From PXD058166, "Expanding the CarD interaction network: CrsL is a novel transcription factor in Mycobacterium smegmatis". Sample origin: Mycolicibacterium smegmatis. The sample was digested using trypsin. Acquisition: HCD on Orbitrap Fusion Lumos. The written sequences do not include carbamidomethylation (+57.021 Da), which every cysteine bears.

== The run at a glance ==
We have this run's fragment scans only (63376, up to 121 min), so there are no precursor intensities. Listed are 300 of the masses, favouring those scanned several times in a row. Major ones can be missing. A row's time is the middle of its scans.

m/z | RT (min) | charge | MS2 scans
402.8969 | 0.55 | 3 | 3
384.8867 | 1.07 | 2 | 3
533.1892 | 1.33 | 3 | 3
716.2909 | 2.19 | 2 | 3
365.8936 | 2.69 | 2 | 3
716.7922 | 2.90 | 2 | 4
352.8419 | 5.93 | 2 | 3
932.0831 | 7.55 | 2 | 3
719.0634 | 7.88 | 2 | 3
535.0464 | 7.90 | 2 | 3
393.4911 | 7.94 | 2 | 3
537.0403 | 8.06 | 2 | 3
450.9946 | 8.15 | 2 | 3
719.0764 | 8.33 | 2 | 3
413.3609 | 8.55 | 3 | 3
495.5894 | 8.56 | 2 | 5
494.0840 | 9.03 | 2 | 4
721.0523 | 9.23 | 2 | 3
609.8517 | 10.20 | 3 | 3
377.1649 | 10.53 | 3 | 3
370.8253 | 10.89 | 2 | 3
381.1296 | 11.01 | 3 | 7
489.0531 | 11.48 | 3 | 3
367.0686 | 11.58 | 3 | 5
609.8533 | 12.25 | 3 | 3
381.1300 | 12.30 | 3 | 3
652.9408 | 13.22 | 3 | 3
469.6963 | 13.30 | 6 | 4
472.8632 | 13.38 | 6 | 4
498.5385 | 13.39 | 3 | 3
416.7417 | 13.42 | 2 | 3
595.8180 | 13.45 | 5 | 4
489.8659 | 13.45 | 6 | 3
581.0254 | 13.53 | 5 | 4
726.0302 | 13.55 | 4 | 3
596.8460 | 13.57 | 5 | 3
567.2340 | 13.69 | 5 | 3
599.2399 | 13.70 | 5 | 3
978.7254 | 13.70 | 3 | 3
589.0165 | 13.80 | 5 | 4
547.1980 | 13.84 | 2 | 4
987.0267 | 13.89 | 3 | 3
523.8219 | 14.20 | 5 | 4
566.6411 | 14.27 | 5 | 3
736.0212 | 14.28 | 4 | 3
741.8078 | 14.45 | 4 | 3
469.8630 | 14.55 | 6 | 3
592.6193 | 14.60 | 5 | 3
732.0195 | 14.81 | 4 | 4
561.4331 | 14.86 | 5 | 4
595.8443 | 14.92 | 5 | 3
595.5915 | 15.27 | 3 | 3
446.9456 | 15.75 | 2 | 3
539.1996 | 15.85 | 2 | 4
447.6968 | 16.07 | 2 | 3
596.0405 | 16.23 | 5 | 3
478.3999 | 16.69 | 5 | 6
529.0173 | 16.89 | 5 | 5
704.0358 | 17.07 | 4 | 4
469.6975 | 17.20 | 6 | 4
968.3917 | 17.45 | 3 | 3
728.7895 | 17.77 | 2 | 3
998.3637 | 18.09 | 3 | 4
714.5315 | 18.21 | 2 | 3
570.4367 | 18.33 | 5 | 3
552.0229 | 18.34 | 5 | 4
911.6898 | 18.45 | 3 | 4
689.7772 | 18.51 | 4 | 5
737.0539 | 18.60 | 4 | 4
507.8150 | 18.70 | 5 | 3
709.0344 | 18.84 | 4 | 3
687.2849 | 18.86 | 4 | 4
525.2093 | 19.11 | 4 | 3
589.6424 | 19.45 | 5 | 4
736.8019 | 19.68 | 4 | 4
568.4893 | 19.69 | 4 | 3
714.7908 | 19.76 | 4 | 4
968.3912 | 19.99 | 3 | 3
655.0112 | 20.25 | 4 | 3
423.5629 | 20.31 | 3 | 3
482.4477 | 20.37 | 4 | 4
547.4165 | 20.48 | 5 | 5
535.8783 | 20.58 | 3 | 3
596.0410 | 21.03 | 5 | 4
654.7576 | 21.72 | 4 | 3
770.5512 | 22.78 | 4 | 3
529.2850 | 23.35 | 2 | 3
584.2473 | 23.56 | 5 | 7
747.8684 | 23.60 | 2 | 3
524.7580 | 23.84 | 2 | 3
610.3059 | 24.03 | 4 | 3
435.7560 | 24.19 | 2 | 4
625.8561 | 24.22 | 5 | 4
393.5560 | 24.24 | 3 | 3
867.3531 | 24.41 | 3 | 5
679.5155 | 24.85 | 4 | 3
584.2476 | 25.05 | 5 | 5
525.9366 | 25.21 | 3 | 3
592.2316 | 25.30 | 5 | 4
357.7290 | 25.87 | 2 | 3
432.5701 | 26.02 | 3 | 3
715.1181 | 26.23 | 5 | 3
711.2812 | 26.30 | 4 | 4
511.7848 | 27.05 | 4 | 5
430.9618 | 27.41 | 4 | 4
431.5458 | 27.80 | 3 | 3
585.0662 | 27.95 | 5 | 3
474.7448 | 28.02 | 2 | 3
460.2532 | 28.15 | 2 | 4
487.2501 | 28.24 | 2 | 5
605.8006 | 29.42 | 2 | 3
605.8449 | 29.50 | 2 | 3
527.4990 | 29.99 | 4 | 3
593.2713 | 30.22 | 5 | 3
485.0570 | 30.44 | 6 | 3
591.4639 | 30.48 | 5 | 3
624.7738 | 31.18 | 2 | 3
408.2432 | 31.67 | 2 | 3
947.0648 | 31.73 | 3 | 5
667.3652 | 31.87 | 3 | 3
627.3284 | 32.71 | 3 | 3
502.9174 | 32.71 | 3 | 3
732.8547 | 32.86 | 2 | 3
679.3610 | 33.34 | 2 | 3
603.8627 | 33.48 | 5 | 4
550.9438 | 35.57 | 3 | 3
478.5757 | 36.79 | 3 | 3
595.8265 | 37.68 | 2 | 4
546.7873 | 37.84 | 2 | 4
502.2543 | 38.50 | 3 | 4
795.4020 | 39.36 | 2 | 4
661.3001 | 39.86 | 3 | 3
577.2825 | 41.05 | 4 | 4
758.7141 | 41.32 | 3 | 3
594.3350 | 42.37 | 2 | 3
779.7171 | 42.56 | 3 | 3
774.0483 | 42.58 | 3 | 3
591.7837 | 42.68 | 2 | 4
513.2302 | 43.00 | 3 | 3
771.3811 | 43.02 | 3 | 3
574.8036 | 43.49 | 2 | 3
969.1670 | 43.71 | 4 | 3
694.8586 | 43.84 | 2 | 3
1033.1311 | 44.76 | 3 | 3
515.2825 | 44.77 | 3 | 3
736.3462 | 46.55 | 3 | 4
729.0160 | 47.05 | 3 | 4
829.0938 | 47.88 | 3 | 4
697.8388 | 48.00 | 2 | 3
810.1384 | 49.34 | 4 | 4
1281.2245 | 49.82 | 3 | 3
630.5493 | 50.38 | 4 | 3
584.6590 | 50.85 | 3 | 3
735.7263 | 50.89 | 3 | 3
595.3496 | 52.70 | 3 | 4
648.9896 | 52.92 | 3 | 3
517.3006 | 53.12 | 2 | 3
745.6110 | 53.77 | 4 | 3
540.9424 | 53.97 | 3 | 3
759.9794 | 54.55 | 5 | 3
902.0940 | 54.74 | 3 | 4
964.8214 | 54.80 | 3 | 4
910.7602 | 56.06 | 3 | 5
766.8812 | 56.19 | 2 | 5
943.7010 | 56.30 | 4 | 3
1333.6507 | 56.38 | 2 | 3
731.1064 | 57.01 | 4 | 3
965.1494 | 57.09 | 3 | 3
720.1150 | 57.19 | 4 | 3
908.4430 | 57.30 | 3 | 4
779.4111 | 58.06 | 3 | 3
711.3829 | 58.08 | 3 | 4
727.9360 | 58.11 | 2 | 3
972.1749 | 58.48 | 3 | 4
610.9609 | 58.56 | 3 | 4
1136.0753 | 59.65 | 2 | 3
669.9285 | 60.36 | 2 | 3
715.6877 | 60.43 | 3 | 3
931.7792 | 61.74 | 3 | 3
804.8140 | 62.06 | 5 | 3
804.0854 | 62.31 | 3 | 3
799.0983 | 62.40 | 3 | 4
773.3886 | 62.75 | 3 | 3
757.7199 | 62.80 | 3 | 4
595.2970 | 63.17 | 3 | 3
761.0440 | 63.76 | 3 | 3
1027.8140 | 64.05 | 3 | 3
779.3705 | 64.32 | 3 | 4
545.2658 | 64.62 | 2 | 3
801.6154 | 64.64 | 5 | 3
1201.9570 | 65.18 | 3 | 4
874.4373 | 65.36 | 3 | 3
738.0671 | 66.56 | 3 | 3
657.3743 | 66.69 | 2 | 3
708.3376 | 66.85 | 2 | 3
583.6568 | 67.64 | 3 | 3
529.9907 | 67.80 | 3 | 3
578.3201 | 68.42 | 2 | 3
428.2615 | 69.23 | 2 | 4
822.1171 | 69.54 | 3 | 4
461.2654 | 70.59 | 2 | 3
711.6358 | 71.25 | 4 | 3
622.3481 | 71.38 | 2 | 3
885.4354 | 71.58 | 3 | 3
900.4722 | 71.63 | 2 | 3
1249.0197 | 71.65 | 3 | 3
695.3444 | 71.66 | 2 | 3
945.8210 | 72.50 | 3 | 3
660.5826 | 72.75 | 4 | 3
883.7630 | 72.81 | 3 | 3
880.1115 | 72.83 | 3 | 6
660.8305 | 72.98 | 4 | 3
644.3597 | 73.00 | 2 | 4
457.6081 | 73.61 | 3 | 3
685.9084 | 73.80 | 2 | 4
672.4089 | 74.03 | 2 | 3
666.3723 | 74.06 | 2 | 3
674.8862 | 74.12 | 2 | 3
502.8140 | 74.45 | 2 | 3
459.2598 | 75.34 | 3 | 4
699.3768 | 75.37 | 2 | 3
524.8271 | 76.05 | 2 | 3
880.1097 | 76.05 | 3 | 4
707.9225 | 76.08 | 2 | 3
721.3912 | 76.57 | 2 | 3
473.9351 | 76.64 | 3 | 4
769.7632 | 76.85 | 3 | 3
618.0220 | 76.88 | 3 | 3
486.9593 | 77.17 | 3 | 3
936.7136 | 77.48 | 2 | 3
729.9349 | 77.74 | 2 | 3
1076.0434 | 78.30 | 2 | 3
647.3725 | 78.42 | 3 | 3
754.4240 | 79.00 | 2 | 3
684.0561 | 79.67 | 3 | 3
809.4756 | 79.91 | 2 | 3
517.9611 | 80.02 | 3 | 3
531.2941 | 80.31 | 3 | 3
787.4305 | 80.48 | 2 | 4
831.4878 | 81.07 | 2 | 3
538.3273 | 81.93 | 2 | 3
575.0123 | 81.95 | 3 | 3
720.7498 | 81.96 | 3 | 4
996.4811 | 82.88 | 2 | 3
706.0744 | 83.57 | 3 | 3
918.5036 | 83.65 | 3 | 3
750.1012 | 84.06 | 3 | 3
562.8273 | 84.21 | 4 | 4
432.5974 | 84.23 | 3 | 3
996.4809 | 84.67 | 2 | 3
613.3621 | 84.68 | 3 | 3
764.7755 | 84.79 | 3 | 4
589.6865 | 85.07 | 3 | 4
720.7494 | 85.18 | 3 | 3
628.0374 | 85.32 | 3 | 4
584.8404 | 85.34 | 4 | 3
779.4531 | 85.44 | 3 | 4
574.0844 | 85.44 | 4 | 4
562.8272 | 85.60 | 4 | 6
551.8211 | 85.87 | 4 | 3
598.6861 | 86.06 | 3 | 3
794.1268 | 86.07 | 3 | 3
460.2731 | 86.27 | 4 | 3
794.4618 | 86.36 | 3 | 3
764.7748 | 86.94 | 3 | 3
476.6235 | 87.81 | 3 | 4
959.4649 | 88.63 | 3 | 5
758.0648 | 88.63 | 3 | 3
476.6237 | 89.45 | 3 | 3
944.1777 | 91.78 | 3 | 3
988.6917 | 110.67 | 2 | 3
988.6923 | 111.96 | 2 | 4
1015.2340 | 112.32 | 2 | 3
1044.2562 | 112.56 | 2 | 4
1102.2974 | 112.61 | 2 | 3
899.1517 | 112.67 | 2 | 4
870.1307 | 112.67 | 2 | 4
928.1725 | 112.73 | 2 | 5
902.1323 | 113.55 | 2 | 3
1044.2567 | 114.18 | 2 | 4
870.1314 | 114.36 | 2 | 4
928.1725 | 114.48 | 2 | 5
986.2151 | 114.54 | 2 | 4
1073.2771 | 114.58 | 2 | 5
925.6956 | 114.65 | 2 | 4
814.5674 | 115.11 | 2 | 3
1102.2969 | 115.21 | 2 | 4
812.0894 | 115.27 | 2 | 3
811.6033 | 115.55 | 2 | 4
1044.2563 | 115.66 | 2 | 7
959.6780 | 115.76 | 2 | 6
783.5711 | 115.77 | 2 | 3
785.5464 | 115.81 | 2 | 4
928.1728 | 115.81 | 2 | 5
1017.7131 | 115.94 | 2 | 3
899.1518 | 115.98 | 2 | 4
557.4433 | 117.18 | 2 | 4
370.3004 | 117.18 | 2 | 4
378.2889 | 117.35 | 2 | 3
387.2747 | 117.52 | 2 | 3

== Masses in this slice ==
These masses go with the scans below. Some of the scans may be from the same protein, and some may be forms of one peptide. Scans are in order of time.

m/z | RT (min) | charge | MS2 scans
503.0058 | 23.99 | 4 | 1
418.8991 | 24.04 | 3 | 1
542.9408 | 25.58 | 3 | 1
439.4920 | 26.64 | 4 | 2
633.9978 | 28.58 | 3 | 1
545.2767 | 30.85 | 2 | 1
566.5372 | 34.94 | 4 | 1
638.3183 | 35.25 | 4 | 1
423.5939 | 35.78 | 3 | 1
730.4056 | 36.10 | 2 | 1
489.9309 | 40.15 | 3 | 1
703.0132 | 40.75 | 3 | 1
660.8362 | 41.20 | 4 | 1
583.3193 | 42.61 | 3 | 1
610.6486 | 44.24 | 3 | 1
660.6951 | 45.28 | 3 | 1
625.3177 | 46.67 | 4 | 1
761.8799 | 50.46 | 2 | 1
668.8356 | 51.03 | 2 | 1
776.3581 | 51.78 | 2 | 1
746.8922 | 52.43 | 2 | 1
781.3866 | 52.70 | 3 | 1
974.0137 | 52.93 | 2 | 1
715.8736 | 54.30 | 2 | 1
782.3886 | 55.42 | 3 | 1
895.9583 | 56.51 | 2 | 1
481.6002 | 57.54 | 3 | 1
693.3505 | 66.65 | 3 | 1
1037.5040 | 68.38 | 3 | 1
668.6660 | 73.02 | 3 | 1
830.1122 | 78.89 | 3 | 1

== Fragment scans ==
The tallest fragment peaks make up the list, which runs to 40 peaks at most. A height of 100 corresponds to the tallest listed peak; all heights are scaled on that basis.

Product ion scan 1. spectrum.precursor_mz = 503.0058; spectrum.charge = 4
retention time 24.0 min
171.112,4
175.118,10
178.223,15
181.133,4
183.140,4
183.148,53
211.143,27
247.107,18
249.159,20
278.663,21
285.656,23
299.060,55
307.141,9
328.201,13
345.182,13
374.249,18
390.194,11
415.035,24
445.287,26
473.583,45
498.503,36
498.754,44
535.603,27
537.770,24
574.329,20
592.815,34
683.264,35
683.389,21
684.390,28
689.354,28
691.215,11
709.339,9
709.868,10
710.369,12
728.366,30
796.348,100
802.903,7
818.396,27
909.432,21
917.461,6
Identified fragments: 175.118 (y1) | 374.249 (y3) | 445.287 (y4) | 574.329 (y5) | 689.354 (y6) | 345.182 (y6++) | 818.396 (y7) | 917.461 (y8) | 592.815 (y11++) | 709.868 (y13++) | 473.583 (y13+++) | 802.903 (y15++) | 535.603 (y15+++) | 278.663 (y5-H2O++) | 537.770 (b10-H2O++) | 709.339 (b13-H2O++) | 909.432 (b17-NH3++) | 498.503 (precursor-H2O++++) | 498.754 (precursor-NH3++++) | 171.112 (internal-LG) | 183.148 (internal-PL-CO) | 211.143 (internal-PL) | 710.369 (y13++ 13C)
Suggested sequence: QYLGEPHGPLVEDEAAKR [0.99]

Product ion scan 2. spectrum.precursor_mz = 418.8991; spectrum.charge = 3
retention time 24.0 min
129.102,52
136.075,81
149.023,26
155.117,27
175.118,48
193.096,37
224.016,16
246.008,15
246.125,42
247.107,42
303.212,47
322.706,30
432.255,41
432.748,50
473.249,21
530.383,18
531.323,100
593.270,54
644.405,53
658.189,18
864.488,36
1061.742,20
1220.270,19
Identified fragments: 175.118 (y1) | 303.212 (y2) | 432.255 (y3) | 531.323 (y4) | 644.405 (y5) | 322.706 (y5++) | 864.488 (y7) | 432.748 (y7++) | 593.270 (b5-H2O) | 136.075 (immonium Y)
Suggested sequence: QYVGYLVEKR [0.99]

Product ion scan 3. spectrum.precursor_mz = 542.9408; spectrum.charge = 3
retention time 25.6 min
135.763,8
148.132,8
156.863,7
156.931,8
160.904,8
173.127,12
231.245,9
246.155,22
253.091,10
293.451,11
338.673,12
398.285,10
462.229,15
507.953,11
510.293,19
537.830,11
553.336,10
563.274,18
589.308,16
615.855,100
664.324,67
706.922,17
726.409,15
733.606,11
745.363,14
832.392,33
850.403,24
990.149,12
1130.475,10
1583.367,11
Identified fragments: 246.155 (y2) | 462.229 (y4) | 563.274 (y5) | 664.324 (y6) | 589.308 (b5) | 338.673 (b6++) | 850.403 (b8) | 745.363 (b7-H2O) | 832.392 (b8-H2O)
Suggested sequence: RFDVASSSITTTDAR [0.99]

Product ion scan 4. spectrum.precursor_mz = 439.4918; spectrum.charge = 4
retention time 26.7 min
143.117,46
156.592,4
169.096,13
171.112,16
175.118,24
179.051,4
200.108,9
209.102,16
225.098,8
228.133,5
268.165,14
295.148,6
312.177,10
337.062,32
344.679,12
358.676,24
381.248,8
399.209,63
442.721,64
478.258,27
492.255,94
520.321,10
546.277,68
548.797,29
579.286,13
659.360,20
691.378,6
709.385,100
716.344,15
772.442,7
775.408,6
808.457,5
Identified fragments: 175.118 (y1) | 312.177 (y2) | 156.592 (y2++) | 399.209 (y3) | 200.108 (y3++) | 546.277 (y4) | 659.360 (y5) | 772.442 (y6) | 209.102 (b2) | 579.286 (b5) | 716.344 (b6) | 358.676 (b6++) | 442.721 (b8++) | 492.255 (b9++) | 548.797 (b10++) | 295.148 (y2-NH3) | 143.117 (internal-AV-CO) | 169.096 (internal-PA) | 171.112 (internal-AV) | 225.098 (internal-SH) | 268.165 (internal-PAV) | 381.248 (internal-PAVL)
Suggested sequence: HALEQHPAVLLFSHR [0.99]

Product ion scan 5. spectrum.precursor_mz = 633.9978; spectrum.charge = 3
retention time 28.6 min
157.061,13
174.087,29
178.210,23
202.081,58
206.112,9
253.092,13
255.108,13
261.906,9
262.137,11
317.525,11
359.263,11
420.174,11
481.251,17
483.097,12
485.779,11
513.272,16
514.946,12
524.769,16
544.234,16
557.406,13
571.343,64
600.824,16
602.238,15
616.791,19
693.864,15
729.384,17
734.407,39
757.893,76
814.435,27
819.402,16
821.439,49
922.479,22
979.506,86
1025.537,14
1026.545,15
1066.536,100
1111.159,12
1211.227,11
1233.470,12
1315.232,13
Identified fragments: 600.824 (y11++) | 693.864 (y12++) | 729.384 (y13++) | 757.893 (y14++) | 814.435 (y15++) | 513.272 (y9-NH3++) | 255.108 (b3-H2O)
Suggested sequence: GSQLGAWASQQSRPIASR [0.90]

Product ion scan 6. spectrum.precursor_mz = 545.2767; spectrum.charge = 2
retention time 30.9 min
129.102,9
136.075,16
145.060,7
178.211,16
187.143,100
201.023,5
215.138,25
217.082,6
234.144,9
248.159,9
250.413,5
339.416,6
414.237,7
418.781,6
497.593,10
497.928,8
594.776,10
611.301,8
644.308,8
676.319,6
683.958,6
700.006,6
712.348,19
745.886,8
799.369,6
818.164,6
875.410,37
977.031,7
Identified fragments: 234.144 (y2) | 611.301 (y5) | 712.348 (y6) | 875.410 (y7) | 215.138 (b2) | 129.102 (y1-H2O) | 187.143 (a2) | 217.082 (internal-ES) | 136.075 (immonium Y)
Suggested sequence: TLYTTFESK [0.99]

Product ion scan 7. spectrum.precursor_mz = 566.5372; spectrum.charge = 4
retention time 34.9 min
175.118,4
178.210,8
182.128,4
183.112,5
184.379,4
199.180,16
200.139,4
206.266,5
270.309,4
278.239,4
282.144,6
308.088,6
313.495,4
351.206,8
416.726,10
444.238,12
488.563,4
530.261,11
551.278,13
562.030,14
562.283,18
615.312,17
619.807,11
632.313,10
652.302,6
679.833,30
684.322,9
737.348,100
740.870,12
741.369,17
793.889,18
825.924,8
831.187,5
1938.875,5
Identified fragments: 175.118 (y1) | 416.726 (y6++) | 551.278 (y9++) | 619.807 (y10++) | 684.322 (y11++) | 740.870 (y12++) | 825.924 (y14++) | 282.144 (b3-NH3) | 652.302 (b7-H2O) | 200.139 (a2) | 562.030 (precursor-H2O++++) | 562.283 (precursor-NH3++++) | 741.369 (y12++ 13C)
Suggested sequence: QVAADQGLLEHGPDLMEQRR [0.90]

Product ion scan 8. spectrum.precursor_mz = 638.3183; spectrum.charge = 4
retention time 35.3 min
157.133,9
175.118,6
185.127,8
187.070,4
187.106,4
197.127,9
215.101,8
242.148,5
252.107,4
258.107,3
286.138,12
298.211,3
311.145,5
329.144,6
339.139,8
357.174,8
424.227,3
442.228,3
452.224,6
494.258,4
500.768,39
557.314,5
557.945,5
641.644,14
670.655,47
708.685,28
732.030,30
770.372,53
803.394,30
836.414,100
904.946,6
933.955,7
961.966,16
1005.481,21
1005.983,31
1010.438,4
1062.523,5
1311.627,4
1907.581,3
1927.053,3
Identified fragments: 175.118 (y1) | 557.314 (y4) | 500.768 (y8++) | 836.414 (y14++) | 557.945 (y14+++) | 904.946 (y15++) | 961.966 (y17++) | 641.644 (y17+++) | 1005.481 (y18++) | 670.655 (y18+++) | 732.030 (y20+++) | 770.372 (y21+++) | 803.394 (y22+++) | 242.148 (b3) | 357.174 (b4) | 157.133 (internal-AL-CO) | 185.127 (internal-AL) | 187.070 (internal-DA) | 187.106 (internal-VD-CO) | 197.127 (internal-PV) | 215.101 (internal-VD) | 252.107 (internal-GGH) | 286.138 (internal-AVD) | 339.139 (internal-SGGH) | 1005.983 (y18++ 13C)
Suggested sequence: AAVDALSGGHPVTCVDTGREPVWR [0.90]

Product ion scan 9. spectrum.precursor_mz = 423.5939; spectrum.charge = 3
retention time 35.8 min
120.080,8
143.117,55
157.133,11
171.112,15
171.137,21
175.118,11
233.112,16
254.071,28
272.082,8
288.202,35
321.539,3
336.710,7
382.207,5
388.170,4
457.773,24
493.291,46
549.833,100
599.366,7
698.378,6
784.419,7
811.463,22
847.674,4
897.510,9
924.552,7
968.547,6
Identified fragments: 175.118 (y1) | 288.202 (y2) | 336.710 (y5++) | 457.773 (y7++) | 493.291 (y8++) | 549.833 (y9++) | 599.366 (y10++) | 171.112 (b2) | 897.510 (y7-NH3) | 968.547 (y8-NH3) | 143.117 (a2)
Suggested sequence: AVLAIERVELR [0.99]

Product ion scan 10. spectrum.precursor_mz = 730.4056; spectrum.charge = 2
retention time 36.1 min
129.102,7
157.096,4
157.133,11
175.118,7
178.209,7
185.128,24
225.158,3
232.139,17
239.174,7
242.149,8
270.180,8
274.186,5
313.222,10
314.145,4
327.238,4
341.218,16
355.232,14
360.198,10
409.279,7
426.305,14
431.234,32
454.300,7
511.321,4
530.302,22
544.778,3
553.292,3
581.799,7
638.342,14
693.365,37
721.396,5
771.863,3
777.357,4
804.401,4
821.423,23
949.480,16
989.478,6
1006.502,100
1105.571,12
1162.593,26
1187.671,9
Identified fragments: 175.118 (y1) | 232.139 (y2) | 360.198 (y3) | 431.234 (y4) | 530.302 (y5) | 693.365 (y6) | 821.423 (y7) | 949.480 (y8) | 1006.502 (y9) | 1105.571 (y10) | 553.292 (y10++) | 1162.593 (y11) | 581.799 (y11++) | 638.342 (y12++) | 185.128 (b2) | 355.232 (b4) | 454.300 (b5) | 511.321 (b6) | 804.401 (y7-NH3) | 989.478 (y9-NH3) | 544.778 (y10-NH3++) | 157.133 (a2) | 327.238 (a4) | 426.305 (a5) | 721.396 (precursor-H2O++) | 129.102 (internal-GV-CO) | 157.096 (internal-GV) | 242.149 (internal-ALG) | 270.180 (internal-LGV) | 314.145 (internal-GQQ) | 341.218 (internal-ALGV)
Suggested sequence: LALGVGQQYVAQGR [0.99]

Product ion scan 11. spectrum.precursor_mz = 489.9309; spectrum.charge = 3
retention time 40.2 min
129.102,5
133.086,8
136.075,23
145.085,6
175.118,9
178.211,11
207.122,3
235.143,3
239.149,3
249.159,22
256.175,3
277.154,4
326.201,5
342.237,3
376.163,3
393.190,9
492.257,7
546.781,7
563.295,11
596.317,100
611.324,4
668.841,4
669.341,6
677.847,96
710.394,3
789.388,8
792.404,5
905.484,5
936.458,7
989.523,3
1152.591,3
Identified fragments: 175.118 (y1) | 393.190 (y3) | 492.257 (y4) | 563.295 (y5) | 789.388 (y7) | 936.458 (y8) | 546.781 (y9++) | 596.317 (y10++) | 677.847 (y11++) | 277.154 (b2) | 905.484 (b7) | 376.163 (y3-NH3) | 668.841 (y11-H2O++) | 669.341 (y11-NH3++) | 249.159 (a2) | 256.175 (internal-VR) | 136.075 (immonium Y)
Suggested sequence: IYVRFPEAVSMR [0.99]

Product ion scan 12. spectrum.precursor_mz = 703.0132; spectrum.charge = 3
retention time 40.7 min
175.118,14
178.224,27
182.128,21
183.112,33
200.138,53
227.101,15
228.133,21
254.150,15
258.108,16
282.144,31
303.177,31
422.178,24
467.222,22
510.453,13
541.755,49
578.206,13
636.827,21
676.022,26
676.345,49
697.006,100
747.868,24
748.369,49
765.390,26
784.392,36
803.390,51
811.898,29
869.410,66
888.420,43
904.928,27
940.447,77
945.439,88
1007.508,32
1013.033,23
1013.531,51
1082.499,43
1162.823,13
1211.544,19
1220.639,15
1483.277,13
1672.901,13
Compared with scan 7, the neutral mass is about 156.10 Da lighter. Recurring here: that scan's y1. Shifted by that mass, divided by the ion's charge: that scan's y10++ to 541.755 (y9++ here), y14++ to 747.868 (y13++ here).
Identified fragments: 175.118 (y1) | 303.177 (y2) | 676.345 (y5) | 888.420 (y7) | 945.439 (y8) | 1082.499 (y9) | 541.755 (y9++) | 1211.544 (y10) | 747.868 (y13++) | 811.898 (y14++) | 869.410 (y15++) | 904.928 (y16++) | 940.447 (y17++) | 228.133 (b2) | 803.390 (y14-NH3++) | 282.144 (b3-NH3) | 467.222 (b5-H2O) | 765.390 (b8-H2O) | 1007.508 (b10-H2O) | 200.138 (a2) | 697.006 (precursor-H2O+++) | 258.108 (internal-EQ)
Suggested sequence: QVAADQGLLEHGPDLMEQR [0.99]

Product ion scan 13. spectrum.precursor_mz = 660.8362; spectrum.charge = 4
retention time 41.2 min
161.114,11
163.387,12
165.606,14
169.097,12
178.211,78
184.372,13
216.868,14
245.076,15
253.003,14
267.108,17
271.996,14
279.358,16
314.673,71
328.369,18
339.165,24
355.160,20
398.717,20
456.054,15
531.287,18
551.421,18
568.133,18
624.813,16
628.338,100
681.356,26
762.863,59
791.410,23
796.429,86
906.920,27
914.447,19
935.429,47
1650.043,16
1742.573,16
Identified fragments: 531.287 (y5) | 628.338 (y6) | 314.673 (y6++) | 796.429 (y8) | 398.717 (y8++) | 267.108 (b2) | 624.813 (b11++) | 681.356 (b12++) | 169.097 (internal-PA) | 245.076 (internal-DE) | 355.160 (internal-PAAD)
Suggested sequence: EHPDSKVDVLQLPAADEPAPGDLAR [0.90]

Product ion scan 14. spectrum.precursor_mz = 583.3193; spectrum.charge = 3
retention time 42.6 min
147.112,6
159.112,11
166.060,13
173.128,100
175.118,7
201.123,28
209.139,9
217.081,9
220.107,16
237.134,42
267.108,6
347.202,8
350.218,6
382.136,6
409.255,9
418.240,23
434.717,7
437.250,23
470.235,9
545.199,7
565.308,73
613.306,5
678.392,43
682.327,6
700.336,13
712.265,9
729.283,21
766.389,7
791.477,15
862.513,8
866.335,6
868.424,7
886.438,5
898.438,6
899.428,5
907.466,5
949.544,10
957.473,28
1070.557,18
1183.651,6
Identified fragments: 175.118 (y1) | 347.202 (y3) | 418.240 (y4) | 565.308 (y5) | 678.392 (y6) | 791.477 (y7) | 862.513 (y8) | 949.544 (y9) | 613.306 (b5) | 700.336 (b6) | 886.438 (b8) | 957.473 (b9) | 1070.557 (b10) | 1183.651 (b11) | 682.327 (b6-H2O) | 868.424 (b8-H2O) | 434.717 (b8-H2O++) | 470.235 (b9-H2O++) | 217.081 (internal-ES)
Suggested sequence: VRNNESVSALLFATAR [0.99]

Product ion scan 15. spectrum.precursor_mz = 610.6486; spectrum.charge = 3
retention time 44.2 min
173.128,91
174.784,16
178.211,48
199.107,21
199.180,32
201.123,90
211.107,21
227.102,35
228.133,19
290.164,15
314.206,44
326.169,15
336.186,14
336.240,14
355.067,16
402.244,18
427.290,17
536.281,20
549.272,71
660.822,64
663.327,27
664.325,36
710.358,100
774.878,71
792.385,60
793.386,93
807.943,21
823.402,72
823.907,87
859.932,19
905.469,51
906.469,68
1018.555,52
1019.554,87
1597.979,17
Identified fragments: 660.822 (y10++) | 710.358 (y11++) | 774.878 (y12++) | 823.402 (y13++) | 549.272 (y13+++) | 823.907 (y13++ 13C)
Suggested sequence: IAPEVVEFWQGRENR [0.90]

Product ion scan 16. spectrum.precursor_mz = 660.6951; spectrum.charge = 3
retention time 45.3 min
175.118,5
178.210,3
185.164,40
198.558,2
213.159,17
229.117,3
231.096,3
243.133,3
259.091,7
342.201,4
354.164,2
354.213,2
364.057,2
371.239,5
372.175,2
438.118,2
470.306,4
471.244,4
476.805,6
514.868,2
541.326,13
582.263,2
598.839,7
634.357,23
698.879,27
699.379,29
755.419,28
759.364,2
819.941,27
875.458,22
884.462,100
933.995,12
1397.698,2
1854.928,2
Identified fragments: 175.118 (y1) | 371.239 (y3) | 470.306 (y4) | 476.805 (y8++) | 541.326 (y9++) | 598.839 (y10++) | 634.357 (y11++) | 698.879 (y12++) | 755.419 (y13++) | 819.941 (y14++) | 884.462 (y15++) | 933.995 (y16++) | 213.159 (b2) | 342.201 (b3) | 471.244 (b4) | 354.213 (y3-NH3) | 875.458 (y15-H2O++) | 185.164 (a2) | 229.117 (internal-VE) | 231.096 (internal-EE-CO) | 243.133 (internal-EL) | 259.091 (internal-EE) | 354.164 (internal-EEL-H2O) | 372.175 (internal-EEL) | 699.379 (y12++ 13C)
Suggested sequence: LVEELEADENRLVVPVR [0.99]

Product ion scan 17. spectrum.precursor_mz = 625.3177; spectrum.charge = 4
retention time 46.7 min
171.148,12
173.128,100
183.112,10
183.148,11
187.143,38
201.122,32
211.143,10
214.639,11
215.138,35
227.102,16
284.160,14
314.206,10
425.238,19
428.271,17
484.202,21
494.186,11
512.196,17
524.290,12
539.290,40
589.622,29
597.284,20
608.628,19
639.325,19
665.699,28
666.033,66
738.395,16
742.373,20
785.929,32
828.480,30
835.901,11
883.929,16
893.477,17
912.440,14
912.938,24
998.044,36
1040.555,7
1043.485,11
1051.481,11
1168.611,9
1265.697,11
Identified fragments: 428.271 (y3) | 214.639 (y3++) | 742.373 (y13++) | 883.929 (y16++) | 589.622 (y16+++) | 912.440 (y17++) | 608.628 (y17+++) | 1043.485 (y19++) | 215.138 (b2) | 314.206 (b3) | 639.325 (y5-H2O) | 187.143 (a2) | 912.938 (y17++ 13C)
Suggested sequence: TLVVDFGPADGGHYLLGENDPRR [0.90]

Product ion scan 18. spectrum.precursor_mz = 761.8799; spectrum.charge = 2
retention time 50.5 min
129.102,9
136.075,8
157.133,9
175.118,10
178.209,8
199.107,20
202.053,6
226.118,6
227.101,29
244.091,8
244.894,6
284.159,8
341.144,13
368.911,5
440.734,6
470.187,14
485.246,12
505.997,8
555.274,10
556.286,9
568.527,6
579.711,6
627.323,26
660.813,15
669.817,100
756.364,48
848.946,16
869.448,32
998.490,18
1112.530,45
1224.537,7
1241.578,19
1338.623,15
Identified fragments: 175.118 (y1) | 485.246 (y3) | 556.286 (y4) | 627.323 (y5) | 756.364 (y6) | 869.448 (y7) | 998.490 (y8) | 1112.530 (y9) | 1241.578 (y10) | 1338.623 (y11) | 669.817 (y11++) | 1224.537 (y10-NH3) | 660.813 (y11-H2O++) | 157.133 (a2) | 199.107 (internal-PE-CO) | 227.101 (internal-PE) | 244.091 (internal-EN) | 341.144 (internal-PEN) | 470.187 (internal-PENE) | 136.075 (immonium Y)
Suggested sequence: IAPENELEAAFYR [0.99]

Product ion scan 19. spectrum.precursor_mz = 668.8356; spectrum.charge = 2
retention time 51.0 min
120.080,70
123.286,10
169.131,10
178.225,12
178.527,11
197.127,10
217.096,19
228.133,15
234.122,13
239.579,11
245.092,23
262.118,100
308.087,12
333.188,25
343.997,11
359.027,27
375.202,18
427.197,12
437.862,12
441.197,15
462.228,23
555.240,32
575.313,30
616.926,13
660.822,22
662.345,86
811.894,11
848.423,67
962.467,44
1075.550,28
Identified fragments: 333.188 (y3) | 462.228 (y4) | 575.313 (y5) | 662.345 (y6) | 848.423 (y7) | 962.467 (y8) | 1075.550 (y9) | 262.118 (b2) | 375.202 (b3) | 245.092 (b2-NH3) | 234.122 (a2) | 228.133 (internal-NL) | 120.080 (immonium F)
Suggested sequence: FNLNWSIEGTR [0.99]

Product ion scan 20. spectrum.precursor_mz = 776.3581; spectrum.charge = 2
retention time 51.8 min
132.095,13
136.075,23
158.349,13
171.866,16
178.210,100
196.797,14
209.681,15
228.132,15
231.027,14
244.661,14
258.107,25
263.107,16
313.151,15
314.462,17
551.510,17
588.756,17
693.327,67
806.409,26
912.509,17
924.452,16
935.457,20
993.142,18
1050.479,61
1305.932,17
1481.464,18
Identified fragments: 693.327 (y6) | 806.409 (y7) | 935.457 (y8) | 1050.479 (y9) | 258.107 (b3)
Suggested sequence: AGEMLDELSTGWSR [0.90]

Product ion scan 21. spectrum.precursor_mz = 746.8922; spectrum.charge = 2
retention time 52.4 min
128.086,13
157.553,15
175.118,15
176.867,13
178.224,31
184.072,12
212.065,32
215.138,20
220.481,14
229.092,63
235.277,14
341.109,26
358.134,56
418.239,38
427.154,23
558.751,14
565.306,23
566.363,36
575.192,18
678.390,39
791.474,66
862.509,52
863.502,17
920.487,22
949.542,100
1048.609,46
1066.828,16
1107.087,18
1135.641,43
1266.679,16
Compared with scan 14, the neutral mass is about 255.17 Da lighter. Recurring here: scan 14's y1, y4, y5, y6, y7, y8 and y9. Shifted by that mass: that scan's b5 to 358.134 (b3 here).
Identified fragments: 175.118 (y1) | 418.239 (y4) | 565.306 (y5) | 678.390 (y6) | 791.474 (y7) | 862.509 (y8) | 949.542 (y9) | 1048.609 (y10) | 1135.641 (y11) | 229.092 (b2) | 358.134 (b3) | 212.065 (b2-NH3) | 341.109 (b3-NH3) | 427.154 (b4-H2O)
Suggested sequence: NNESVSALLFATAR [0.99]

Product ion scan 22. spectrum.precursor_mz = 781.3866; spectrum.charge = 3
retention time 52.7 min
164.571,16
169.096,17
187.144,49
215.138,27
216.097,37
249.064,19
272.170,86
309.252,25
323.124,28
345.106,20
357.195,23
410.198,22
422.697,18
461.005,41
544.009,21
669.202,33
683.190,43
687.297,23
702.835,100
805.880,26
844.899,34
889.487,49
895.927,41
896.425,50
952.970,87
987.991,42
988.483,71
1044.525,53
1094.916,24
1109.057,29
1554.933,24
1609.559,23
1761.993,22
Against scan 17, the neutral mass is about 156.10 Da lighter. The peaks in common include scan 17's b2. Shifted by that mass, divided by the ion's charge: that scan's y3 to 272.170 (y2 here), y16++ to 805.880 (y15++ here).
Identified fragments: 272.170 (y2) | 687.297 (y6) | 805.880 (y15++) | 215.138 (b2) | 187.144 (a2)
Suggested sequence: TLVVDFGPADGGHYLLGENDPR [0.60]; or something unlisted [0.40]

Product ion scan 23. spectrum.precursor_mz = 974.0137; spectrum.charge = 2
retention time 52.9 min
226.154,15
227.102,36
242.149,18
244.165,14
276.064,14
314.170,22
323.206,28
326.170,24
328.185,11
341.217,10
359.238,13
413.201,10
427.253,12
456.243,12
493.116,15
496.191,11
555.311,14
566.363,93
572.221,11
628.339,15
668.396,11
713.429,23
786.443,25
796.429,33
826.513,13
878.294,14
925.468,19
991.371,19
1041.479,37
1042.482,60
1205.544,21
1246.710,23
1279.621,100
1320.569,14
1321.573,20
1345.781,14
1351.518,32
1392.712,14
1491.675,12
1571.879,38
Identified fragments: 359.238 (y3) | 628.339 (y6) | 796.429 (y8) | 925.468 (y9) | 1279.621 (y13) | 1392.712 (y14) | 314.170 (b3) | 427.253 (b4) | 555.311 (b5) | 668.396 (b6) | 328.185 (internal-DVL) | 341.217 (internal-VLQ) | 456.243 (internal-DVLQ)
Suggested sequence: VDVLQLPAADEPAPGDLAR [0.90]
Looks chimeric with: DCGCKPCICTVPEVSSVFIFPPKPK [z=3] - 244.165 (y2) | 276.064 (b2) | 493.116 (b4) | 566.363 (y5) | 713.429 (y6) | 826.513 (y7) | 878.294 (b7) | 991.371 (b8) | 1246.710 (y11) | 1345.781 (y12) | 1351.518 (b11) | 1571.879 (y14)

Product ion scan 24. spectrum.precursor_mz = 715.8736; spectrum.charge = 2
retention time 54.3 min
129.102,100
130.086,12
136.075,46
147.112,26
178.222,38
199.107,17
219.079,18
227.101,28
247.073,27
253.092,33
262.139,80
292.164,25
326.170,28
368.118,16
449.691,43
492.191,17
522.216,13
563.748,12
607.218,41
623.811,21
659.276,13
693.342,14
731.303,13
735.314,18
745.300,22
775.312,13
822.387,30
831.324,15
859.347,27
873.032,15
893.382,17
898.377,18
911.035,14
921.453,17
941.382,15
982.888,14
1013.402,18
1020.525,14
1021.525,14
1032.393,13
Identified fragments: 693.342 (y5) | 822.387 (y6) | 921.453 (y7) | 1020.525 (y8) | 623.811 (y10++) | 1021.525 (y8 13C)
Suggested sequence: IAPEVVEFWQGR [0.90]

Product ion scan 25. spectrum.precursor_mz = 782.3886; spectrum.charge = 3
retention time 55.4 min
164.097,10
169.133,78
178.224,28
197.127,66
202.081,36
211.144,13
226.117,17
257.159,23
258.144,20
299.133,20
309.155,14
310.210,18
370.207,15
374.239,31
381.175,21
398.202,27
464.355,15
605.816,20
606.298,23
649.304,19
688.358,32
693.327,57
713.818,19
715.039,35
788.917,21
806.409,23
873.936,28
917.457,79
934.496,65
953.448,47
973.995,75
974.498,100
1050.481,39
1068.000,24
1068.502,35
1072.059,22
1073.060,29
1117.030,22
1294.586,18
Relative to scan 20, the neutral mass is about 793.44 Da heavier. Recurring here: that scan's y6, y7 and y9.
Identified fragments: 606.298 (y5) | 693.327 (y6) | 806.409 (y7) | 1050.481 (y9) | 1294.586 (y11) | 953.448 (y17++) | 1068.000 (y20++) | 211.144 (b2) | 226.117 (internal-PGA) | 257.159 (internal-KAG) | 1068.502 (y20++ 13C)
Suggested sequence: IPGATPEKAGEMLDELSTGWSR [0.90]

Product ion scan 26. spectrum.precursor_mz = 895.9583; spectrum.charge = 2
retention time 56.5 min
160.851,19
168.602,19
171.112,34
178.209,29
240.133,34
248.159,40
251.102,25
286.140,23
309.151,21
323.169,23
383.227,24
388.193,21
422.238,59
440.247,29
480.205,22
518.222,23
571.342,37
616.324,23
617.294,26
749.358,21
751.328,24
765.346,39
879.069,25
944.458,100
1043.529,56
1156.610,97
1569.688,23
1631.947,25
Identified fragments: 944.458 (y8) | 1043.529 (y9) | 1156.610 (y10) | 251.102 (b2) | 518.222 (b5-H2O) | 617.294 (b6-H2O) | 286.140 (internal-LDG)
Suggested sequence: SYLDGVIVPVAMQENR [0.90]

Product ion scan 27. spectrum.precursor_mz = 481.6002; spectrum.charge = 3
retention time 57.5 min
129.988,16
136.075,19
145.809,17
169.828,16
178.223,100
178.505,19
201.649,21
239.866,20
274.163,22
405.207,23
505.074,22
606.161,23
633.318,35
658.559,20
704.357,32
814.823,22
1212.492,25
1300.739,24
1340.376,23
Identified fragments: 405.207 (y3) | 633.318 (y5) | 704.357 (y6)
Suggested sequence: AALLEQLAEVTER [0.90]

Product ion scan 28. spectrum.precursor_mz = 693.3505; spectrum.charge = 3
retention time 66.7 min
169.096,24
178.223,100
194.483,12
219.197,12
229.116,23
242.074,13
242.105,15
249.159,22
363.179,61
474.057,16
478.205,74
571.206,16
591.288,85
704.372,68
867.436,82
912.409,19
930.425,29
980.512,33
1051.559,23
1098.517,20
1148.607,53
Identified fragments: 363.179 (y3) | 478.205 (y4) | 591.288 (y5) | 704.372 (y6) | 867.436 (y7) | 980.512 (y8) | 1051.559 (y9) | 1148.607 (y10) | 229.116 (b2) | 930.425 (b10) | 1098.517 (b12) | 912.409 (b10-H2O) | 169.096 (internal-AP)
Suggested sequence: VEFQSGGPGAPALYLLDGMR [0.90]

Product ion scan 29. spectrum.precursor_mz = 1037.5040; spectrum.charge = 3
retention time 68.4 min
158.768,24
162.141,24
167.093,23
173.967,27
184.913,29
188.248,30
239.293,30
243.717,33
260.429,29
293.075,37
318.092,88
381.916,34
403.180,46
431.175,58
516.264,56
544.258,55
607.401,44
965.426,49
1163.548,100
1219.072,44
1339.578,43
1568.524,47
Identified fragments: 1339.578 (y11) | 965.426 (y16++) | 1163.548 (y20++) | 318.092 (b3) | 431.175 (b4) | 544.258 (b5) | 1219.072 (y21-NH3++) | 403.180 (a4) | 516.264 (a5)
Suggested sequence: SDDILLQPVSISFDQLHETAEYAEYAR [0.60]; or something unlisted [0.40]

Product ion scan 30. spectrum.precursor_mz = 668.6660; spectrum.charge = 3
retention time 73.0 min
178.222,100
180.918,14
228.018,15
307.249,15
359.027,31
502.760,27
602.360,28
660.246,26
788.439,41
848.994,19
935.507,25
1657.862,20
Identified fragments: 602.360 (y5) | 788.439 (y6) | 935.507 (y7) | 660.246 (b7)
Suggested sequence: TADAEGDPLQAFWTQVVR [0.60]; or something unlisted [0.40]

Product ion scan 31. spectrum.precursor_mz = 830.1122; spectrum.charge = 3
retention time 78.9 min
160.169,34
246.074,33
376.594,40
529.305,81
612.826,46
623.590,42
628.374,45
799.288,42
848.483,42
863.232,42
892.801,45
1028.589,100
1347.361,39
Identified fragments: 529.305 (y5) | 628.374 (y6) | 1028.589 (y10)
Suggested sequence: VVTVGWTDQDFVLPFGVVPVSAR [0.60]; or something unlisted [0.40]

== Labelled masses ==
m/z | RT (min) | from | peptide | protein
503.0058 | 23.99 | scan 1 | QYLGEPHGPLVEDEAAKR | Acyltransferase plsB1 (I7FQL6)
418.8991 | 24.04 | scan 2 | QYVGYLVEKR | Acyltransferase plsB1 (I7FQL6)
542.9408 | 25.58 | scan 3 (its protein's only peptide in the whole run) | RFDVASSSITTTDAR | Polar amino acid ABC transporter, inner membrane subunit (I7FPE0) (rests on one peptide)
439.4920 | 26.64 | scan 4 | HALEQHPAVLLFSHR | Acyltransferase plsB1 (I7FQL6)
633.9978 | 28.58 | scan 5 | GSQLGAWASQQSRPIASR | pdxH
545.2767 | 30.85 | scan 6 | TLYTTFESK | Periplasmic iron-transport lipoprotein (I7F4D3)
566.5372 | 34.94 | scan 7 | QVAADQGLLEHGPDLMEQRR | Acyltransferase plsB1 (I7FQL6)
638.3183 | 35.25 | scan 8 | AAVDALSGGHPVTCVDTGREPVWR | Acyltransferase plsB1 (I7FQL6)
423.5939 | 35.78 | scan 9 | AVLAIERVELR | Acyltransferase plsB1 (I7FQL6)
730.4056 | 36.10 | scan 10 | LALGVGQQYVAQGR | Acyltransferase plsB1 (I7FQL6)
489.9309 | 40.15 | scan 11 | IYVRFPEAVSMR | Acyltransferase plsB1 (I7FQL6)
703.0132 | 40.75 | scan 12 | QVAADQGLLEHGPDLMEQR | Acyltransferase plsB1 (I7FQL6)
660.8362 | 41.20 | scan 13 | EHPDSKVDVLQLPAADEPAPGDLAR | Acyltransferase plsB1 (I7FQL6)
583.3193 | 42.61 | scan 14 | VRNNESVSALLFATAR | Acyltransferase plsB1 (I7FQL6)
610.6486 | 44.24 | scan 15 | IAPEVVEFWQGRENR | pdxH
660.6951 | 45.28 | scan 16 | LVEELEADENRLVVPVR | Acyltransferase plsB1 (I7FQL6)
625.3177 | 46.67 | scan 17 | TLVVDFGPADGGHYLLGENDPRR | Periplasmic iron-transport lipoprotein (I7F4D3)
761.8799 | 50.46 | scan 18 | IAPENELEAAFYR | Acyltransferase plsB1 (I7FQL6)
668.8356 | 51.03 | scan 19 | FNLNWSIEGTR | Acyltransferase plsB1 (I7FQL6)
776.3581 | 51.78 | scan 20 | AGEMLDELSTGWSR | Acyltransferase plsB1 (I7FQL6)
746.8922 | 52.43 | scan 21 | NNESVSALLFATAR | Acyltransferase plsB1 (I7FQL6)
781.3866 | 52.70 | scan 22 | TLVVDFGPADGGHYLLGENDPR (uncertain) | Periplasmic iron-transport lipoprotein (I7F4D3), if the peptide is right
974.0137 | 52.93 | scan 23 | VDVLQLPAADEPAPGDLAR | Acyltransferase plsB1 (I7FQL6)
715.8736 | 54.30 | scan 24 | IAPEVVEFWQGR | pdxH
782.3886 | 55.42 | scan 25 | IPGATPEKAGEMLDELSTGWSR | Acyltransferase plsB1 (I7FQL6)
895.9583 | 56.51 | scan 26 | SYLDGVIVPVAMQENR | Acyltransferase plsB1 (I7FQL6)
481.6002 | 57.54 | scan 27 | AALLEQLAEVTER | pdxH
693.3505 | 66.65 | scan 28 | VEFQSGGPGAPALYLLDGMR | Esterase (I7GFQ8)
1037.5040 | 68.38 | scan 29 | SDDILLQPVSISFDQLHETAEYAEYAR (uncertain) | Acyltransferase plsB1 (I7FQL6), if the peptide is right
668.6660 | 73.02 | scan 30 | TADAEGDPLQAFWTQVVR (uncertain) | Acyltransferase plsB1 (I7FQL6), if the peptide is right
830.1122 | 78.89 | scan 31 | VVTVGWTDQDFVLPFGVVPVSAR (uncertain) | Periplasmic iron-transport lipoprotein (I7F4D3), if the peptide is right

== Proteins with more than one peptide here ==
- Scans 1, 2, 4, 7, 8, 9, 10, 11, 12, 13, 14, 16, 18, 19, 20, 21, 23, 25 and 26: 19 peptides of Acyltransferase plsB1 (MSMEI_4586, I7FQL6). These scans cover residues 43-84, 163-173, 202-223, 257-287, 331-351, 430-459, 535-571 and 698-747 of its 786 residues. Scans 29 and 30 may belong here too.
- Scans 5, 15, 24 and 27: 4 peptides of Pyridoxine/pyridoxamine 5'-phosphate oxidase (pdxH, A0R420). These scans cover residues 151-181 and 199-213 of its 230 residues.
- Scans 6 and 17: 2 peptides of Periplasmic iron-transport lipoprotein (MSMEI_0022, I7F4D3). These scans cover residues 208-230 and 287-295 of its 334 residues. Scans 22 and 31 may belong here too.